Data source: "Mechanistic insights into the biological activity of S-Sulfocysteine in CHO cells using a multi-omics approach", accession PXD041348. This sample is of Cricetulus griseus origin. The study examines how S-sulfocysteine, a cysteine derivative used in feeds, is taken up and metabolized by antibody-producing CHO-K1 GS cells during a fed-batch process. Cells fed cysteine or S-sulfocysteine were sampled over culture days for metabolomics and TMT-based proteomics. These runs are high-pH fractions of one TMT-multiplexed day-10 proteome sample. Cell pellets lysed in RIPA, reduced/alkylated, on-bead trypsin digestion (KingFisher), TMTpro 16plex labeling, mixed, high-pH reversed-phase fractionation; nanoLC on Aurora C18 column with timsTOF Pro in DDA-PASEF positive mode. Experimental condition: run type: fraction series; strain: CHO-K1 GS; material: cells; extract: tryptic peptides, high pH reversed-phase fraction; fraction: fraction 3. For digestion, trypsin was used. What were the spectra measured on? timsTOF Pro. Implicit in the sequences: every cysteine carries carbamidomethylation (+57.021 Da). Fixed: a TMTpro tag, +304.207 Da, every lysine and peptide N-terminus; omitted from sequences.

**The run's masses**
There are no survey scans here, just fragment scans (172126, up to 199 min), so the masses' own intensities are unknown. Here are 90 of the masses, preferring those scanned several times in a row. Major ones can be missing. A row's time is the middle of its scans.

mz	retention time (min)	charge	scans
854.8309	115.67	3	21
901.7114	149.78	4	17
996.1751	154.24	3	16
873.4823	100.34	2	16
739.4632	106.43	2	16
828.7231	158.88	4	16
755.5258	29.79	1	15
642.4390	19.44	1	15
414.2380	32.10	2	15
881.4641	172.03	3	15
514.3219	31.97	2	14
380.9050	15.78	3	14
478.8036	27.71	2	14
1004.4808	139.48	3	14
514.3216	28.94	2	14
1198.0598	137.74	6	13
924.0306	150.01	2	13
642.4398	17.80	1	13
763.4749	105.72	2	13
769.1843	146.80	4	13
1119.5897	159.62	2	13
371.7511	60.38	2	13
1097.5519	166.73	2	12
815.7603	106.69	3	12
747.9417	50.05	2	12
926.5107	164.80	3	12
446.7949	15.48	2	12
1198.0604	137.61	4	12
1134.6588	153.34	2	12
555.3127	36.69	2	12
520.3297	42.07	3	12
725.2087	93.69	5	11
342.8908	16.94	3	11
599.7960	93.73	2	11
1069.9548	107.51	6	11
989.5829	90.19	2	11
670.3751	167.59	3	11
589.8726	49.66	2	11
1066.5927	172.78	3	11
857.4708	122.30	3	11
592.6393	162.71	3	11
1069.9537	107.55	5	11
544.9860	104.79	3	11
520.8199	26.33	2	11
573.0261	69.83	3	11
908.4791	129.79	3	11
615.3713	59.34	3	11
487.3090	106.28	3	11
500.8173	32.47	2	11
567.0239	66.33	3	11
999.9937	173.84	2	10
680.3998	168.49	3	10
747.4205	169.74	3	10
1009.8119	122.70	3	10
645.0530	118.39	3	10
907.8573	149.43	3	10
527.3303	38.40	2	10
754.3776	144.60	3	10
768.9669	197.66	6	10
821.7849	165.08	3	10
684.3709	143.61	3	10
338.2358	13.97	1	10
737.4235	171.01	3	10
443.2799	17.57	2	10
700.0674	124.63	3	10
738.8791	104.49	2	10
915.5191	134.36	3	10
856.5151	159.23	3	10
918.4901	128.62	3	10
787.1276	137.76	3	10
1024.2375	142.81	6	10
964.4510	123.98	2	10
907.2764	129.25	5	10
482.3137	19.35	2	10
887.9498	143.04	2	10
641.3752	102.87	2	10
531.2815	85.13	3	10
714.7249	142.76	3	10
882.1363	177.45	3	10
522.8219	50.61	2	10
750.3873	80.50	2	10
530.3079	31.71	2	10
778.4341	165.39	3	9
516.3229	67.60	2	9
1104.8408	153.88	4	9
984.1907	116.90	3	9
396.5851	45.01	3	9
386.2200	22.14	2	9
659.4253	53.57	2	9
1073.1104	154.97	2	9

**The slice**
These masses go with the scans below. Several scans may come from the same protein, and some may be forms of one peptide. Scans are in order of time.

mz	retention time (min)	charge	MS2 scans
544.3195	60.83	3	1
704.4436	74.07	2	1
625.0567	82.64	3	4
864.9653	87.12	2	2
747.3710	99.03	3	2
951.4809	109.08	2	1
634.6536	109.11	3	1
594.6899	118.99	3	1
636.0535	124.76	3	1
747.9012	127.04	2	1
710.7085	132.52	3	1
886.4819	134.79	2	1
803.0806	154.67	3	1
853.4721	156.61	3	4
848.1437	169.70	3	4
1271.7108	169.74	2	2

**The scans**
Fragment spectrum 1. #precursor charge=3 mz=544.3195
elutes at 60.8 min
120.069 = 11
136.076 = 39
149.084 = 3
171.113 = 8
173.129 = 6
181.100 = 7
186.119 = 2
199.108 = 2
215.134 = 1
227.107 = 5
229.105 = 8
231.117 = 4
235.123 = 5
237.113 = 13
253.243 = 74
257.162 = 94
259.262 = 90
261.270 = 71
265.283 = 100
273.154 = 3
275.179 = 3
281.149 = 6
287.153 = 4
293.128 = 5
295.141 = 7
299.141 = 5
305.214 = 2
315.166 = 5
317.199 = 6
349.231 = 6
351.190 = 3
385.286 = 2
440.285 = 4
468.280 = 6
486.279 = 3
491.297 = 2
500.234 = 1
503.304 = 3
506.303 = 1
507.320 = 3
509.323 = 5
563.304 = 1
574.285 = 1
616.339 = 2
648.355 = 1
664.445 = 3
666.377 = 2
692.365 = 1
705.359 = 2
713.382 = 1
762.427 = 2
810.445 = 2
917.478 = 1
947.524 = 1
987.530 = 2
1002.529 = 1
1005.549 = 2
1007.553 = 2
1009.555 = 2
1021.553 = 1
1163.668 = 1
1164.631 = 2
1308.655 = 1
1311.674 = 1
Possible identities: no peptide assigned

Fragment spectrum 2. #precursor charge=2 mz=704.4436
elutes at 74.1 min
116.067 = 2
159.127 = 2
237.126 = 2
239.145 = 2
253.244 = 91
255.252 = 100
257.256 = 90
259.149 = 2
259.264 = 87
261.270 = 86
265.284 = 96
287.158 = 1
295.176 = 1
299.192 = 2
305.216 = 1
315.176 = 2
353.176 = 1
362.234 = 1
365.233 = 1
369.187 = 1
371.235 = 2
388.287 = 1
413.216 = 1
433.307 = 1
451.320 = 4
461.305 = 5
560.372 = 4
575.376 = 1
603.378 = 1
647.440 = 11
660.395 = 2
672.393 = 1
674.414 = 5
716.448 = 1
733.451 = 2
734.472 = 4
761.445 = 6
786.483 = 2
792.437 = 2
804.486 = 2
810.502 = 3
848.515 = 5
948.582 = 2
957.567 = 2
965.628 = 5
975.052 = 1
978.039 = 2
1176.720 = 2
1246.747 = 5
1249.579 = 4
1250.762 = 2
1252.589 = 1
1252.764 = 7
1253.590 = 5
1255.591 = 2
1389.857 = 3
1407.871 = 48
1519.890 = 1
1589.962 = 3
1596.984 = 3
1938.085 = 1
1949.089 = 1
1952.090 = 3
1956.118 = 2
Possible identities: {"GVVNSPVK": "90%"}
Identified fragments:
| m/z | ion |
|---|---|
| 305.216 | intact tag |
| 362.234 | b1 |
| 433.307 | a2 |
| 451.320 | y1 |
| 461.305 | b2 |
| 560.372 | b3 |
| 647.440 | y3 |
| 674.414 | b4 |
| 733.451 | a5 |
| 734.472 | y4 |
| 761.445 | b5 |
| 848.515 | y5 |
| 957.567 | b7 |
| 1407.871 | prec |

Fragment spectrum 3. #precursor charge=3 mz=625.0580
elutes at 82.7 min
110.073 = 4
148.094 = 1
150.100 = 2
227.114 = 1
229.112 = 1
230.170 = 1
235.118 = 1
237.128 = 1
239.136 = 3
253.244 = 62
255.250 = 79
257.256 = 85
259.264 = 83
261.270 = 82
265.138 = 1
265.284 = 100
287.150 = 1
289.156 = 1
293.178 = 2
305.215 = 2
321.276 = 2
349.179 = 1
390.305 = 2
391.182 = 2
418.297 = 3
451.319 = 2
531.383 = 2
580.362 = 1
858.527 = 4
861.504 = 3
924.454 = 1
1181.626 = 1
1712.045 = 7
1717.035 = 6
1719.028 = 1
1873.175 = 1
Possible identities: {"LLNTDKEK": "90%"}
Identified fragments:
| m/z | ion |
|---|---|
| 305.215 | intact tag |
| 390.305 | a1 |
| 418.297 | b1 |
| 451.319 | y1 |
| 531.383 | b2 |
| 580.362 | y2 |
| 861.504 | b5 |

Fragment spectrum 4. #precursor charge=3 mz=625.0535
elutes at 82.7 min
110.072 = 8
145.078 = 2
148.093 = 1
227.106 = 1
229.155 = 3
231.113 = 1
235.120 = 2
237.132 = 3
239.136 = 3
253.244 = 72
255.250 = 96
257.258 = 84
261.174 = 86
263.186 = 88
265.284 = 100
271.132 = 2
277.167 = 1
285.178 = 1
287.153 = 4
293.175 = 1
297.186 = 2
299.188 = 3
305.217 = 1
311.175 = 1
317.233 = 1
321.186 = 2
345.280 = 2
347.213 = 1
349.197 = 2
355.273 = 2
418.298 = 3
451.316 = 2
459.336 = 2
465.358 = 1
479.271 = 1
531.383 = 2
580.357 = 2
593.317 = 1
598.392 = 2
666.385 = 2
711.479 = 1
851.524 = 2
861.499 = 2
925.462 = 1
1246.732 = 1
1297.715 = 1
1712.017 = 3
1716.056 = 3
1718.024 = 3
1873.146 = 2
The same precursor as scan 3 and at about the same time. Recurring here: that scan's b1, b2, b5, y1 and y2.
Possible identities: {"LLNTDKEK": "90%"}
Identified fragments:
| m/z | ion |
|---|---|
| 418.298 | b1 |
| 451.316 | y1 |
| 531.383 | b2 |
| 580.357 | y2 |
| 861.499 | b5 |
| 1873.146 | prec |

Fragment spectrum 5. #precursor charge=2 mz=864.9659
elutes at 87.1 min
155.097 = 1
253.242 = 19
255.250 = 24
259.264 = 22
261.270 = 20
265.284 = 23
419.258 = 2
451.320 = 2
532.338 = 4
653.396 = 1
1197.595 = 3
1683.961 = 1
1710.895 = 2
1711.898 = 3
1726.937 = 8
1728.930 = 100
Possible identities: {"NIPCTADMAK": "80%", "something unlisted": "20%"}
Identified fragments:
| m/z | ion |
|---|---|
| 419.258 | b1 |
| 451.320 | y1 |
| 532.338 | b2 |
| 653.396 | y3 |
| 1197.595 | y8 |
| 1728.930 | prec |

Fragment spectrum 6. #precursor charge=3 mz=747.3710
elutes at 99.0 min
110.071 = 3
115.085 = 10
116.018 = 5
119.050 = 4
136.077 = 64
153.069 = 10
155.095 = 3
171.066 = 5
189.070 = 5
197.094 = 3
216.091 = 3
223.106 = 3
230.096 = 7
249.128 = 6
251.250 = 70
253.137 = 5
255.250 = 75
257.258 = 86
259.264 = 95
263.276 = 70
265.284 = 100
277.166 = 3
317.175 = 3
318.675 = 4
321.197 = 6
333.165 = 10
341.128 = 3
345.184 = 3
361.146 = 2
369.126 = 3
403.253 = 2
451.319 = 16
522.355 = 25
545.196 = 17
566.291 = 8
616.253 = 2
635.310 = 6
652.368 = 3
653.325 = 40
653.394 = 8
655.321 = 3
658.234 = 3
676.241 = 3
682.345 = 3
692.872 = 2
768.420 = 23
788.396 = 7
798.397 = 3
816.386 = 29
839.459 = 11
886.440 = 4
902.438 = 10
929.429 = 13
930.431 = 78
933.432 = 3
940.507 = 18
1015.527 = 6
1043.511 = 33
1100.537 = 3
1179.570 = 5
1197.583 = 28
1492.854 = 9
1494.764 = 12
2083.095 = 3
Possible identities: {"CTSYNIPCTADMAK": "99%"}
Identified fragments:
| m/z | ion |
|---|---|
| 136.077 | Imm-Y |
| 451.319 | y1 |
| 522.355 | y2 |
| 566.291 | b2 |
| 635.310 | b3-H2O |
| 653.325 | b3 |
| 653.394 | y3 |
| 676.241 | internal-PCTADM |
| 768.420 | y4 |
| 788.396 | a4 |
| 816.386 | b4 |
| 839.459 | y5 |
| 902.438 | a5 |
| 930.431 | b5 |
| 940.507 | y6 |
| 1043.511 | b6 |
| 1100.537 | y7 |
| 1179.570 | y8-H2O |
| 1197.583 | y8 |

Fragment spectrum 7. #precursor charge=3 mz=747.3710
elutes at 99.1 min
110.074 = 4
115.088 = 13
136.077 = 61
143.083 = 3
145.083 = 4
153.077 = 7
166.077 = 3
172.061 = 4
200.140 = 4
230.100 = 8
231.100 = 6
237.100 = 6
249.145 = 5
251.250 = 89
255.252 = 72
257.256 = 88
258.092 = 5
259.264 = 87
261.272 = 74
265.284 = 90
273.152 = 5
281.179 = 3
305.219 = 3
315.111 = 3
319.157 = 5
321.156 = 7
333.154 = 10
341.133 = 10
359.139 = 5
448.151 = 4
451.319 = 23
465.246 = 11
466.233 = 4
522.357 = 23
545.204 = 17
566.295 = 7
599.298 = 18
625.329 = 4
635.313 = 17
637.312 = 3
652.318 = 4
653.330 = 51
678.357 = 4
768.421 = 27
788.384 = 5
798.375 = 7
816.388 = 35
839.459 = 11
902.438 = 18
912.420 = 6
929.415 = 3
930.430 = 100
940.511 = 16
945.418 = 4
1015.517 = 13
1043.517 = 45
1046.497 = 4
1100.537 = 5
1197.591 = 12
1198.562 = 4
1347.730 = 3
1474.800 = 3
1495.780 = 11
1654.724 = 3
Same precursor as scan 6 and at about the same time. Recurring here: scan 6's b6, y1, y2, y4, y5, y6, y7 and y8.
Possible identities: {"CTSYNIPCTADMAK": "99%"}
Identified fragments:
| m/z | ion |
|---|---|
| 136.077 | Imm-Y |
| 359.139 | internal-PCT |
| 448.151 | internal-CTAD |
| 451.319 | y1 |
| 465.246 | b1 |
| 522.357 | y2 |
| 545.204 | internal-PCTAD |
| 566.295 | b2 |
| 599.298 | y8^2+ |
| 625.329 | a3 |
| 635.313 | b3-H2O |
| 653.330 | b3 |
| 768.421 | y4 |
| 798.375 | b4-H2O |
| 816.388 | b4 |
| 839.459 | y5 |
| 902.438 | a5 |
| 912.420 | b5-H2O |
| 930.430 | b5 |
| 940.511 | y6 |
| 1015.517 | a6 |
| 1043.517 | b6 |
| 1100.537 | y7 |
| 1197.591 | y8 |

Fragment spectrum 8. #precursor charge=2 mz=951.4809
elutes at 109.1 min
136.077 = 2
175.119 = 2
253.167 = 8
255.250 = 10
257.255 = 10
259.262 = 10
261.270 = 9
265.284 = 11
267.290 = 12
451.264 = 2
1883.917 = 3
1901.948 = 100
Possible identities: {"ALNCCTQLADLYR": "60%", "something unlisted": "40%"}
Identified fragments:
| m/z | ion |
|---|---|
| 136.077 | Imm-Y |
| 175.119 | y1 |
| 451.264 | y3 |
| 1901.948 | prec |

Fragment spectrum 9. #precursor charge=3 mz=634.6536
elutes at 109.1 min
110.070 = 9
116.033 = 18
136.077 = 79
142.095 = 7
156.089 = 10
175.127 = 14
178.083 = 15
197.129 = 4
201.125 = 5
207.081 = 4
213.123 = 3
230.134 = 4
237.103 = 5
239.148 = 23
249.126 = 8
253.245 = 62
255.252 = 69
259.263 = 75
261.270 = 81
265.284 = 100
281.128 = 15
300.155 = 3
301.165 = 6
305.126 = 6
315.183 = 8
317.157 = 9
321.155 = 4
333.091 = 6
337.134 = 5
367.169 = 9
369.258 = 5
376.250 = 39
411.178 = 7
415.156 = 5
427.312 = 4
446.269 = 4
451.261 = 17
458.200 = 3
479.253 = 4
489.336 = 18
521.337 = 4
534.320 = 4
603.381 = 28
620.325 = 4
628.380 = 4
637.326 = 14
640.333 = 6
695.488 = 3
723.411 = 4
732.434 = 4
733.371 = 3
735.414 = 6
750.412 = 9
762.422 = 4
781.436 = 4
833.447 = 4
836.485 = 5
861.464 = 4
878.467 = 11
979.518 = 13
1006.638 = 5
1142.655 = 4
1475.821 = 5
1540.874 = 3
Possible identities: {"ALNCCTQLADLYR": "99%"}
Identified fragments:
| m/z | ion |
|---|---|
| 136.077 | Imm-Y |
| 300.155 | internal-LAD |
| 321.155 | y2-NH3 |
| 376.250 | b1 |
| 451.261 | y3 |
| 489.336 | b2 |
| 603.381 | b3 |
| 637.326 | y5 |
| 750.412 | y6 |
| 878.467 | y7 |
| 979.518 | y8 |

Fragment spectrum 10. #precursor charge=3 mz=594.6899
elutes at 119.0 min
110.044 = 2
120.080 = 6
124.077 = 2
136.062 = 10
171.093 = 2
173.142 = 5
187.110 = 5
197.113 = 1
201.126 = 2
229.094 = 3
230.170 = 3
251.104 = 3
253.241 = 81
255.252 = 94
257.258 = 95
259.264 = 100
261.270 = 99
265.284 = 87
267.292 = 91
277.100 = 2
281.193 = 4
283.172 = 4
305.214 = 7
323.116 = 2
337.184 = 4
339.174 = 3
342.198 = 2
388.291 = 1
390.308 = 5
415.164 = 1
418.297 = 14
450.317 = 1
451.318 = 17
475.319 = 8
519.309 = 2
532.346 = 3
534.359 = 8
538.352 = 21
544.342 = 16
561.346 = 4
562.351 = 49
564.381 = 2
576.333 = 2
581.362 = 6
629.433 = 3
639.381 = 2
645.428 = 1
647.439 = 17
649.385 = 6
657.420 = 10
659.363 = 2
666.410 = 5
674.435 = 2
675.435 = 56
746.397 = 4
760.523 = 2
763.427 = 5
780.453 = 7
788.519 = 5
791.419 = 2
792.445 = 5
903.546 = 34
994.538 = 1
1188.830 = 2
Possible identities: {"IGSLIDVNQSK": "99%"}
Identified fragments:
| m/z | ion |
|---|---|
| 305.214 | intact tag |
| 418.297 | b1 |
| 451.318 | y1 |
| 475.319 | b2 |
| 534.359 | a3 |
| 538.352 | y2 |
| 544.342 | b3-H2O |
| 562.351 | b3 |
| 647.439 | a4 |
| 649.385 | y3-NH3 |
| 657.420 | b4-H2O |
| 666.410 | y3 |
| 675.435 | b4 |
| 760.523 | a5 |
| 763.427 | y4-NH3 |
| 780.453 | y4 |
| 788.519 | b5 |
| 903.546 | b6 |
| 994.538 | y6 |

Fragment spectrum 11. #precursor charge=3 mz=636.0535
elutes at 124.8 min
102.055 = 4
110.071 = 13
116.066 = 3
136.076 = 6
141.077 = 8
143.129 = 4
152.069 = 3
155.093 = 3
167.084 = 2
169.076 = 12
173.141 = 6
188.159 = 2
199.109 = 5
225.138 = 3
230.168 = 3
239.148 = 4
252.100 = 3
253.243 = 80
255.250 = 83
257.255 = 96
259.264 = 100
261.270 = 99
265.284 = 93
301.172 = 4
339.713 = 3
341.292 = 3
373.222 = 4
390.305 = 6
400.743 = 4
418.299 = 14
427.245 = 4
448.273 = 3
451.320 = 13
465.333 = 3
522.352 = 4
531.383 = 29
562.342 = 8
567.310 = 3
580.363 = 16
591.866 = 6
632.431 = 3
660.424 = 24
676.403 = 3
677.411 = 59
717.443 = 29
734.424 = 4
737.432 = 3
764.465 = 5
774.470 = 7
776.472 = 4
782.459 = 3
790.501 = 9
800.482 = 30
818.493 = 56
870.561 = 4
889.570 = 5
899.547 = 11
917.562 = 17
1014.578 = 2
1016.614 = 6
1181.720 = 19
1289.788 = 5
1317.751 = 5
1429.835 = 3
Possible identities: {"LLEGTVVNVPEK": "99%"}
Identified fragments:
| m/z | ion |
|---|---|
| 102.055 | Imm-E |
| 390.305 | a1 |
| 418.299 | b1 |
| 451.320 | y1 |
| 531.383 | b2 |
| 562.342 | y2-H2O |
| 580.363 | y2 |
| 632.431 | a3 |
| 660.424 | b3 |
| 677.411 | y3 |
| 717.443 | b4 |
| 776.472 | y4 |
| 790.501 | a5 |
| 800.482 | b5-H2O |
| 818.493 | b5 |
| 889.570 | a6 |
| 899.547 | b6-H2O |
| 917.562 | b6 |
| 1016.614 | b7 |

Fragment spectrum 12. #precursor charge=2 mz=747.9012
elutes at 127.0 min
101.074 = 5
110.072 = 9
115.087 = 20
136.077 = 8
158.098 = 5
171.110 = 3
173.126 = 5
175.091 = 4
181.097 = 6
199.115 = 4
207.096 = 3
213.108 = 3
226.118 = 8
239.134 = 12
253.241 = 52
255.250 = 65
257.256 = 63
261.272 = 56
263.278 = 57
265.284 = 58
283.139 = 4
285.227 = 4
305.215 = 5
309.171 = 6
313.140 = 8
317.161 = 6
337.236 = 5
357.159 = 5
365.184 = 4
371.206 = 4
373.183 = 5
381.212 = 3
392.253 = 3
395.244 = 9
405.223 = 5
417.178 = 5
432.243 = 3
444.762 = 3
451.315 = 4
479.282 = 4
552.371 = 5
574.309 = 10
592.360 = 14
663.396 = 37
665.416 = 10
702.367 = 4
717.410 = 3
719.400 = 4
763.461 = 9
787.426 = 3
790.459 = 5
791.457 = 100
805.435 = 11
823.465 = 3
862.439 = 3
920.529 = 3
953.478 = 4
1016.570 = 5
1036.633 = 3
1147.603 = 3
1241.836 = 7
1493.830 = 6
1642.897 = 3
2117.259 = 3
Possible identities: {"SSLAQPQMMVV": "99%"}
Identified fragments:
| m/z | ion |
|---|---|
| 305.215 | intact tag |
| 357.159 | internal-PQM |
| 392.253 | b1 |
| 479.282 | b2 |
| 592.360 | b3 |
| 663.396 | b4 |
| 763.461 | a5 |
| 791.457 | b5 |
| 1016.570 | b7 |
| 1147.603 | b8 |

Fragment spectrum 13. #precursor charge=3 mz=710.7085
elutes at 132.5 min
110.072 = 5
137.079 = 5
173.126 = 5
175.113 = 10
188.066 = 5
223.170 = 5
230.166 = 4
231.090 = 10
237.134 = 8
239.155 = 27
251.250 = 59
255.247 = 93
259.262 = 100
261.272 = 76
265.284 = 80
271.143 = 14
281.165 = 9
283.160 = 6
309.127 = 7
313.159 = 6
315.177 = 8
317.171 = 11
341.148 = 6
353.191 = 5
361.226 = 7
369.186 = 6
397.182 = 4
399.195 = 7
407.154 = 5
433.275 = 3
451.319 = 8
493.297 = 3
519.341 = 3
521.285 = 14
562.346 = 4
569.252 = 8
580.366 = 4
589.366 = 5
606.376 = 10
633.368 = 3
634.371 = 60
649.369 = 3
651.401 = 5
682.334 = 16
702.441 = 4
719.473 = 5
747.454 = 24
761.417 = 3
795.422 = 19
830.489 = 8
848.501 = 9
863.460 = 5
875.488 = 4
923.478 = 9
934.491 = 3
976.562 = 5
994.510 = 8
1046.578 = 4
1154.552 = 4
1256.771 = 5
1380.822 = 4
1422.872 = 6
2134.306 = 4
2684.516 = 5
Possible identities: {"DTLITQCAQILACYR": "99%"}
Identified fragments:
| m/z | ion |
|---|---|
| 493.297 | a2 |
| 521.285 | b2 |
| 569.252 | y4 |
| 606.376 | a3 |
| 634.371 | b3 |
| 682.334 | y5 |
| 747.454 | b4 |
| 795.422 | y6 |
| 830.489 | b5-H2O |
| 848.501 | b5 |
| 923.478 | y7 |
| 976.562 | b6 |
| 994.510 | y8 |
| 1154.552 | y9 |

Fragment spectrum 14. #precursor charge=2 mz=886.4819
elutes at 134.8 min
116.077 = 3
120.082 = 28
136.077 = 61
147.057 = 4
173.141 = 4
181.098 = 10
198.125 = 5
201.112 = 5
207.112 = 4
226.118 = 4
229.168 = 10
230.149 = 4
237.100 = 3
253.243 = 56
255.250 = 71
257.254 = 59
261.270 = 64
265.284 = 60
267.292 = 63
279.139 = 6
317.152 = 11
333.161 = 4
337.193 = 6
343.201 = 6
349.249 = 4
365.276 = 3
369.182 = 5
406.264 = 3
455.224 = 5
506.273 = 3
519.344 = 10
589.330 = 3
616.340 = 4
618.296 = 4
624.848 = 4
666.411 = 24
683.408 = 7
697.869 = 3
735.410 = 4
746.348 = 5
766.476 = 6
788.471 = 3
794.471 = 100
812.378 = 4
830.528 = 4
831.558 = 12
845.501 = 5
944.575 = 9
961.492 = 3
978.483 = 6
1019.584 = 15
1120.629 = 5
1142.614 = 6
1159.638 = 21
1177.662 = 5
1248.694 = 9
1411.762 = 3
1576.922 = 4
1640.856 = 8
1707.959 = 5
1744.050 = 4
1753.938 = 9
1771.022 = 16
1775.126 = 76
Possible identities: {"TLFQPQTGAYQTL": "99%"}
Identified fragments:
| m/z | ion |
|---|---|
| 120.082 | Imm-F |
| 136.077 | Imm-Y |
| 343.201 | y3-H2O |
| 406.264 | b1 |
| 455.224 | internal-QPQT |
| 519.344 | b2 |
| 666.411 | b3 |
| 766.476 | a4 |
| 794.471 | b4 |
| 978.483 | y9 |
| 1019.584 | b6 |
| 1120.629 | b7 |
| 1159.638 | b8-H2O |
| 1177.662 | b8 |
| 1248.694 | b9 |
| 1411.762 | b10 |
| 1640.856 | b12 |

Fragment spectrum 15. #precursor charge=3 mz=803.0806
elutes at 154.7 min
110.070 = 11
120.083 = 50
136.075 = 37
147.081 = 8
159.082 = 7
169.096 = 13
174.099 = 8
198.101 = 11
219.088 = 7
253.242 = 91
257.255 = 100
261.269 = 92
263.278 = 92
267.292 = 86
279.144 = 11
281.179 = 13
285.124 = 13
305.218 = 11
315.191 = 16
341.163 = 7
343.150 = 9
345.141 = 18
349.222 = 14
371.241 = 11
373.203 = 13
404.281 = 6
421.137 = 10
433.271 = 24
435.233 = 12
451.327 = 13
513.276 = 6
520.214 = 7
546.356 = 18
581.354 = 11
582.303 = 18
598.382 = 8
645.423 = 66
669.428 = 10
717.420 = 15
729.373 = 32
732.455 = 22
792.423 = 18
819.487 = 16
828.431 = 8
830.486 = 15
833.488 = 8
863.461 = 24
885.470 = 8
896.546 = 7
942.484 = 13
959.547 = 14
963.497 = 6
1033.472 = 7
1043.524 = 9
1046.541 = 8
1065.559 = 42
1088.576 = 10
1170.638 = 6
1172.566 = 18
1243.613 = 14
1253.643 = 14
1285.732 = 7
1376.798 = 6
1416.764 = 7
Possible identities: {"QLVSSMDVAETNVFFYPR": "99%"}
Identified fragments:
| m/z | ion |
|---|---|
| 120.083 | Imm-F |
| 136.075 | Imm-Y |
| 345.141 | internal-ETN |
| 421.137 | internal-SSMD |
| 433.271 | b1 |
| 435.233 | y3 |
| 546.356 | b2 |
| 582.303 | y4 |
| 645.423 | b3 |
| 729.373 | y5 |
| 732.455 | b4 |
| 819.487 | b5 |
| 828.431 | y6 |
| 942.484 | y7 |
| 1043.524 | y8 |
| 1065.559 | b7 |
| 1172.566 | y9 |
| 1243.613 | y10 |

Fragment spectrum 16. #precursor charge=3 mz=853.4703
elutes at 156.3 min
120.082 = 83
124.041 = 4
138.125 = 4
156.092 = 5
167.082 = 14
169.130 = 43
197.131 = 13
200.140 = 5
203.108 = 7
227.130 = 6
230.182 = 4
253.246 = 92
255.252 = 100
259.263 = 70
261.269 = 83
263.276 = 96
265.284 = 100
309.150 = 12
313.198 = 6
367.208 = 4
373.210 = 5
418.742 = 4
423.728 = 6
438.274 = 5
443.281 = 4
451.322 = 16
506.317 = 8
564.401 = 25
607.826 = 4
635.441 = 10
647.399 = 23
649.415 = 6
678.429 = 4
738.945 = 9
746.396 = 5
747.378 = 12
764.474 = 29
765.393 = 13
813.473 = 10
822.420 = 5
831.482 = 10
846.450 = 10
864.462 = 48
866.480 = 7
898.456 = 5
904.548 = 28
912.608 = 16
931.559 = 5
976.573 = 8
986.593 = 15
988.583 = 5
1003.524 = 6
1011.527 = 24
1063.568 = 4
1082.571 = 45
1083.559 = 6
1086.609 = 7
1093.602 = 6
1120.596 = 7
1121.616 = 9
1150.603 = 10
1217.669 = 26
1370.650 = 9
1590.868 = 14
Possible identities: {"ETETVFAPVIQAGM(ox)EALK": "99%"}
Identified fragments:
| m/z | ion |
|---|---|
| 120.082 | Imm-F |
| 438.274 | internal-PVIQ |
| 451.322 | y1 |
| 564.401 | y2 |
| 635.441 | y3 |
| 747.378 | b4-H2O |
| 764.474 | y4 |
| 765.393 | b4 |
| 846.450 | b5-H2O |
| 864.462 | b5 |
| 1011.527 | b6 |
| 1082.571 | b7 |
| 1150.603 | y8-NH3 |
| 1590.868 | b12 |

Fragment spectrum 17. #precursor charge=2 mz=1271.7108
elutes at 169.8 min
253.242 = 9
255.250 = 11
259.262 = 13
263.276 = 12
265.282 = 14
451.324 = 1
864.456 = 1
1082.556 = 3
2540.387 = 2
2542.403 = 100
Against scan 16, this peptide measures about 15.98 Da lighter. Shared peaks include that scan's b5, b7 and y1.
Possible identities: {"ETETVFAPVIQAGMEALK": "60%", "something unlisted": "40%"}
Identified fragments:
| m/z | ion |
|---|---|
| 451.324 | y1 |
| 864.456 | b5 |
| 1082.556 | b7 |
| 2542.403 | prec |

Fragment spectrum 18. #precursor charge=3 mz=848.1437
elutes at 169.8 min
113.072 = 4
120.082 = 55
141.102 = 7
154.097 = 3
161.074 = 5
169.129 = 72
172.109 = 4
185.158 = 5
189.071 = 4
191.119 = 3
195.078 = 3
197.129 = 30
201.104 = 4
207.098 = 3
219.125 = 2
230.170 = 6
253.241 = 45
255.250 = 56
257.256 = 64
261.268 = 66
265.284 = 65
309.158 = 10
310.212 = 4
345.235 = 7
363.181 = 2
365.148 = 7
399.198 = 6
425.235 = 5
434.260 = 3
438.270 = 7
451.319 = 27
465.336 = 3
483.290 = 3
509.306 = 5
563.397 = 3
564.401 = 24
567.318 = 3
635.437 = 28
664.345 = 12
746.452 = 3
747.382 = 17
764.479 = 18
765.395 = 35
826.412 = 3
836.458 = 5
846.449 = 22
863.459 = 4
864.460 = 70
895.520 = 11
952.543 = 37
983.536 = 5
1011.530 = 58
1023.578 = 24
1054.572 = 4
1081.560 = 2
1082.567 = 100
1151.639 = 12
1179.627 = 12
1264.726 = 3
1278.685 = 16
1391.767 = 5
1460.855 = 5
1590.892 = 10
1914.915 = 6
Compared with scan 16, the neutral mass is about 15.98 Da lighter. Recurring here: scan 16's b4, b5, b6, b7, y1, y2, y3 and y4.
Possible identities: {"ETETVFAPVIQAGMEALK": "99%"}
Identified fragments:
| m/z | ion |
|---|---|
| 120.082 | Imm-F |
| 197.129 | internal-PV |
| 310.212 | internal-PVI |
| 434.260 | b1 |
| 438.270 | internal-PVIQ |
| 451.319 | y1 |
| 509.306 | internal-PVIQA |
| 564.401 | y2 |
| 567.318 | y8-H2O^2+ |
| 635.437 | y3 |
| 664.345 | b3 |
| 747.382 | b4-H2O |
| 764.479 | y4 |
| 765.395 | b4 |
| 846.449 | b5-H2O |
| 864.460 | b5 |
| 895.520 | y5 |
| 952.543 | y6 |
| 983.536 | a6 |
| 1011.530 | b6 |
| 1023.578 | y7 |
| 1054.572 | a7 |
| 1082.567 | b7 |
| 1151.639 | y8 |
| 1179.627 | b8 |
| 1264.726 | y9 |
| 1278.685 | b9 |
| 1391.767 | b10 |
| 1460.855 | y11 |

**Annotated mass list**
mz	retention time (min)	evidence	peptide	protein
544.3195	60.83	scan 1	unknown	-
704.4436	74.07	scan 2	GVVNSPVK	Sec24c
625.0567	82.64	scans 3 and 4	LLNTDKEK	Sec24c
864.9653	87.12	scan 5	NIPCTADMAK (uncertain)	Sec24c, if the peptide is right
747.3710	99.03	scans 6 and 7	CTSYNIPCTADMAK	Sec24c
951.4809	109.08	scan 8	ALNCCTQLADLYR (uncertain)	Sec24c, if the peptide is right
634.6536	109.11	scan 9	ALNCCTQLADLYR	Sec24c
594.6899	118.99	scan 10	IGSLIDVNQSK	Magohb
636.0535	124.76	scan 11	LLEGTVVNVPEK	Clpx
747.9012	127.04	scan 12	SSLAQPQMMVV	Sec24c
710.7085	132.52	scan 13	DTLITQCAQILACYR	Sec24c
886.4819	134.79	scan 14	TLFQPQTGAYQTL	Sec24c
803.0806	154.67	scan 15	QLVSSMDVAETNVFFYPR	Sec24c
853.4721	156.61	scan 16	ETETVFAPVIQAGM(ox)EALK	Sec24c
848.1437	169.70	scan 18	ETETVFAPVIQAGMEALK	Sec24c
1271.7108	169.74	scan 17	ETETVFAPVIQAGMEALK (uncertain)	Sec24c, if the peptide is right

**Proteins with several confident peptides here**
- Scans 2, 3, 4, 6, 7, 9, 12, 13, 14, 15, 16 and 18: 9 peptides of Protein transport protein Sec24C (Sec24c, G3GWP1). These scans cover residues 377-390, 564-574, 615-632, 664-684, 829-841, 859-866, 870-884 and 934-951 of its 1095 residues. Scans 5, 8 and 17 may belong here too.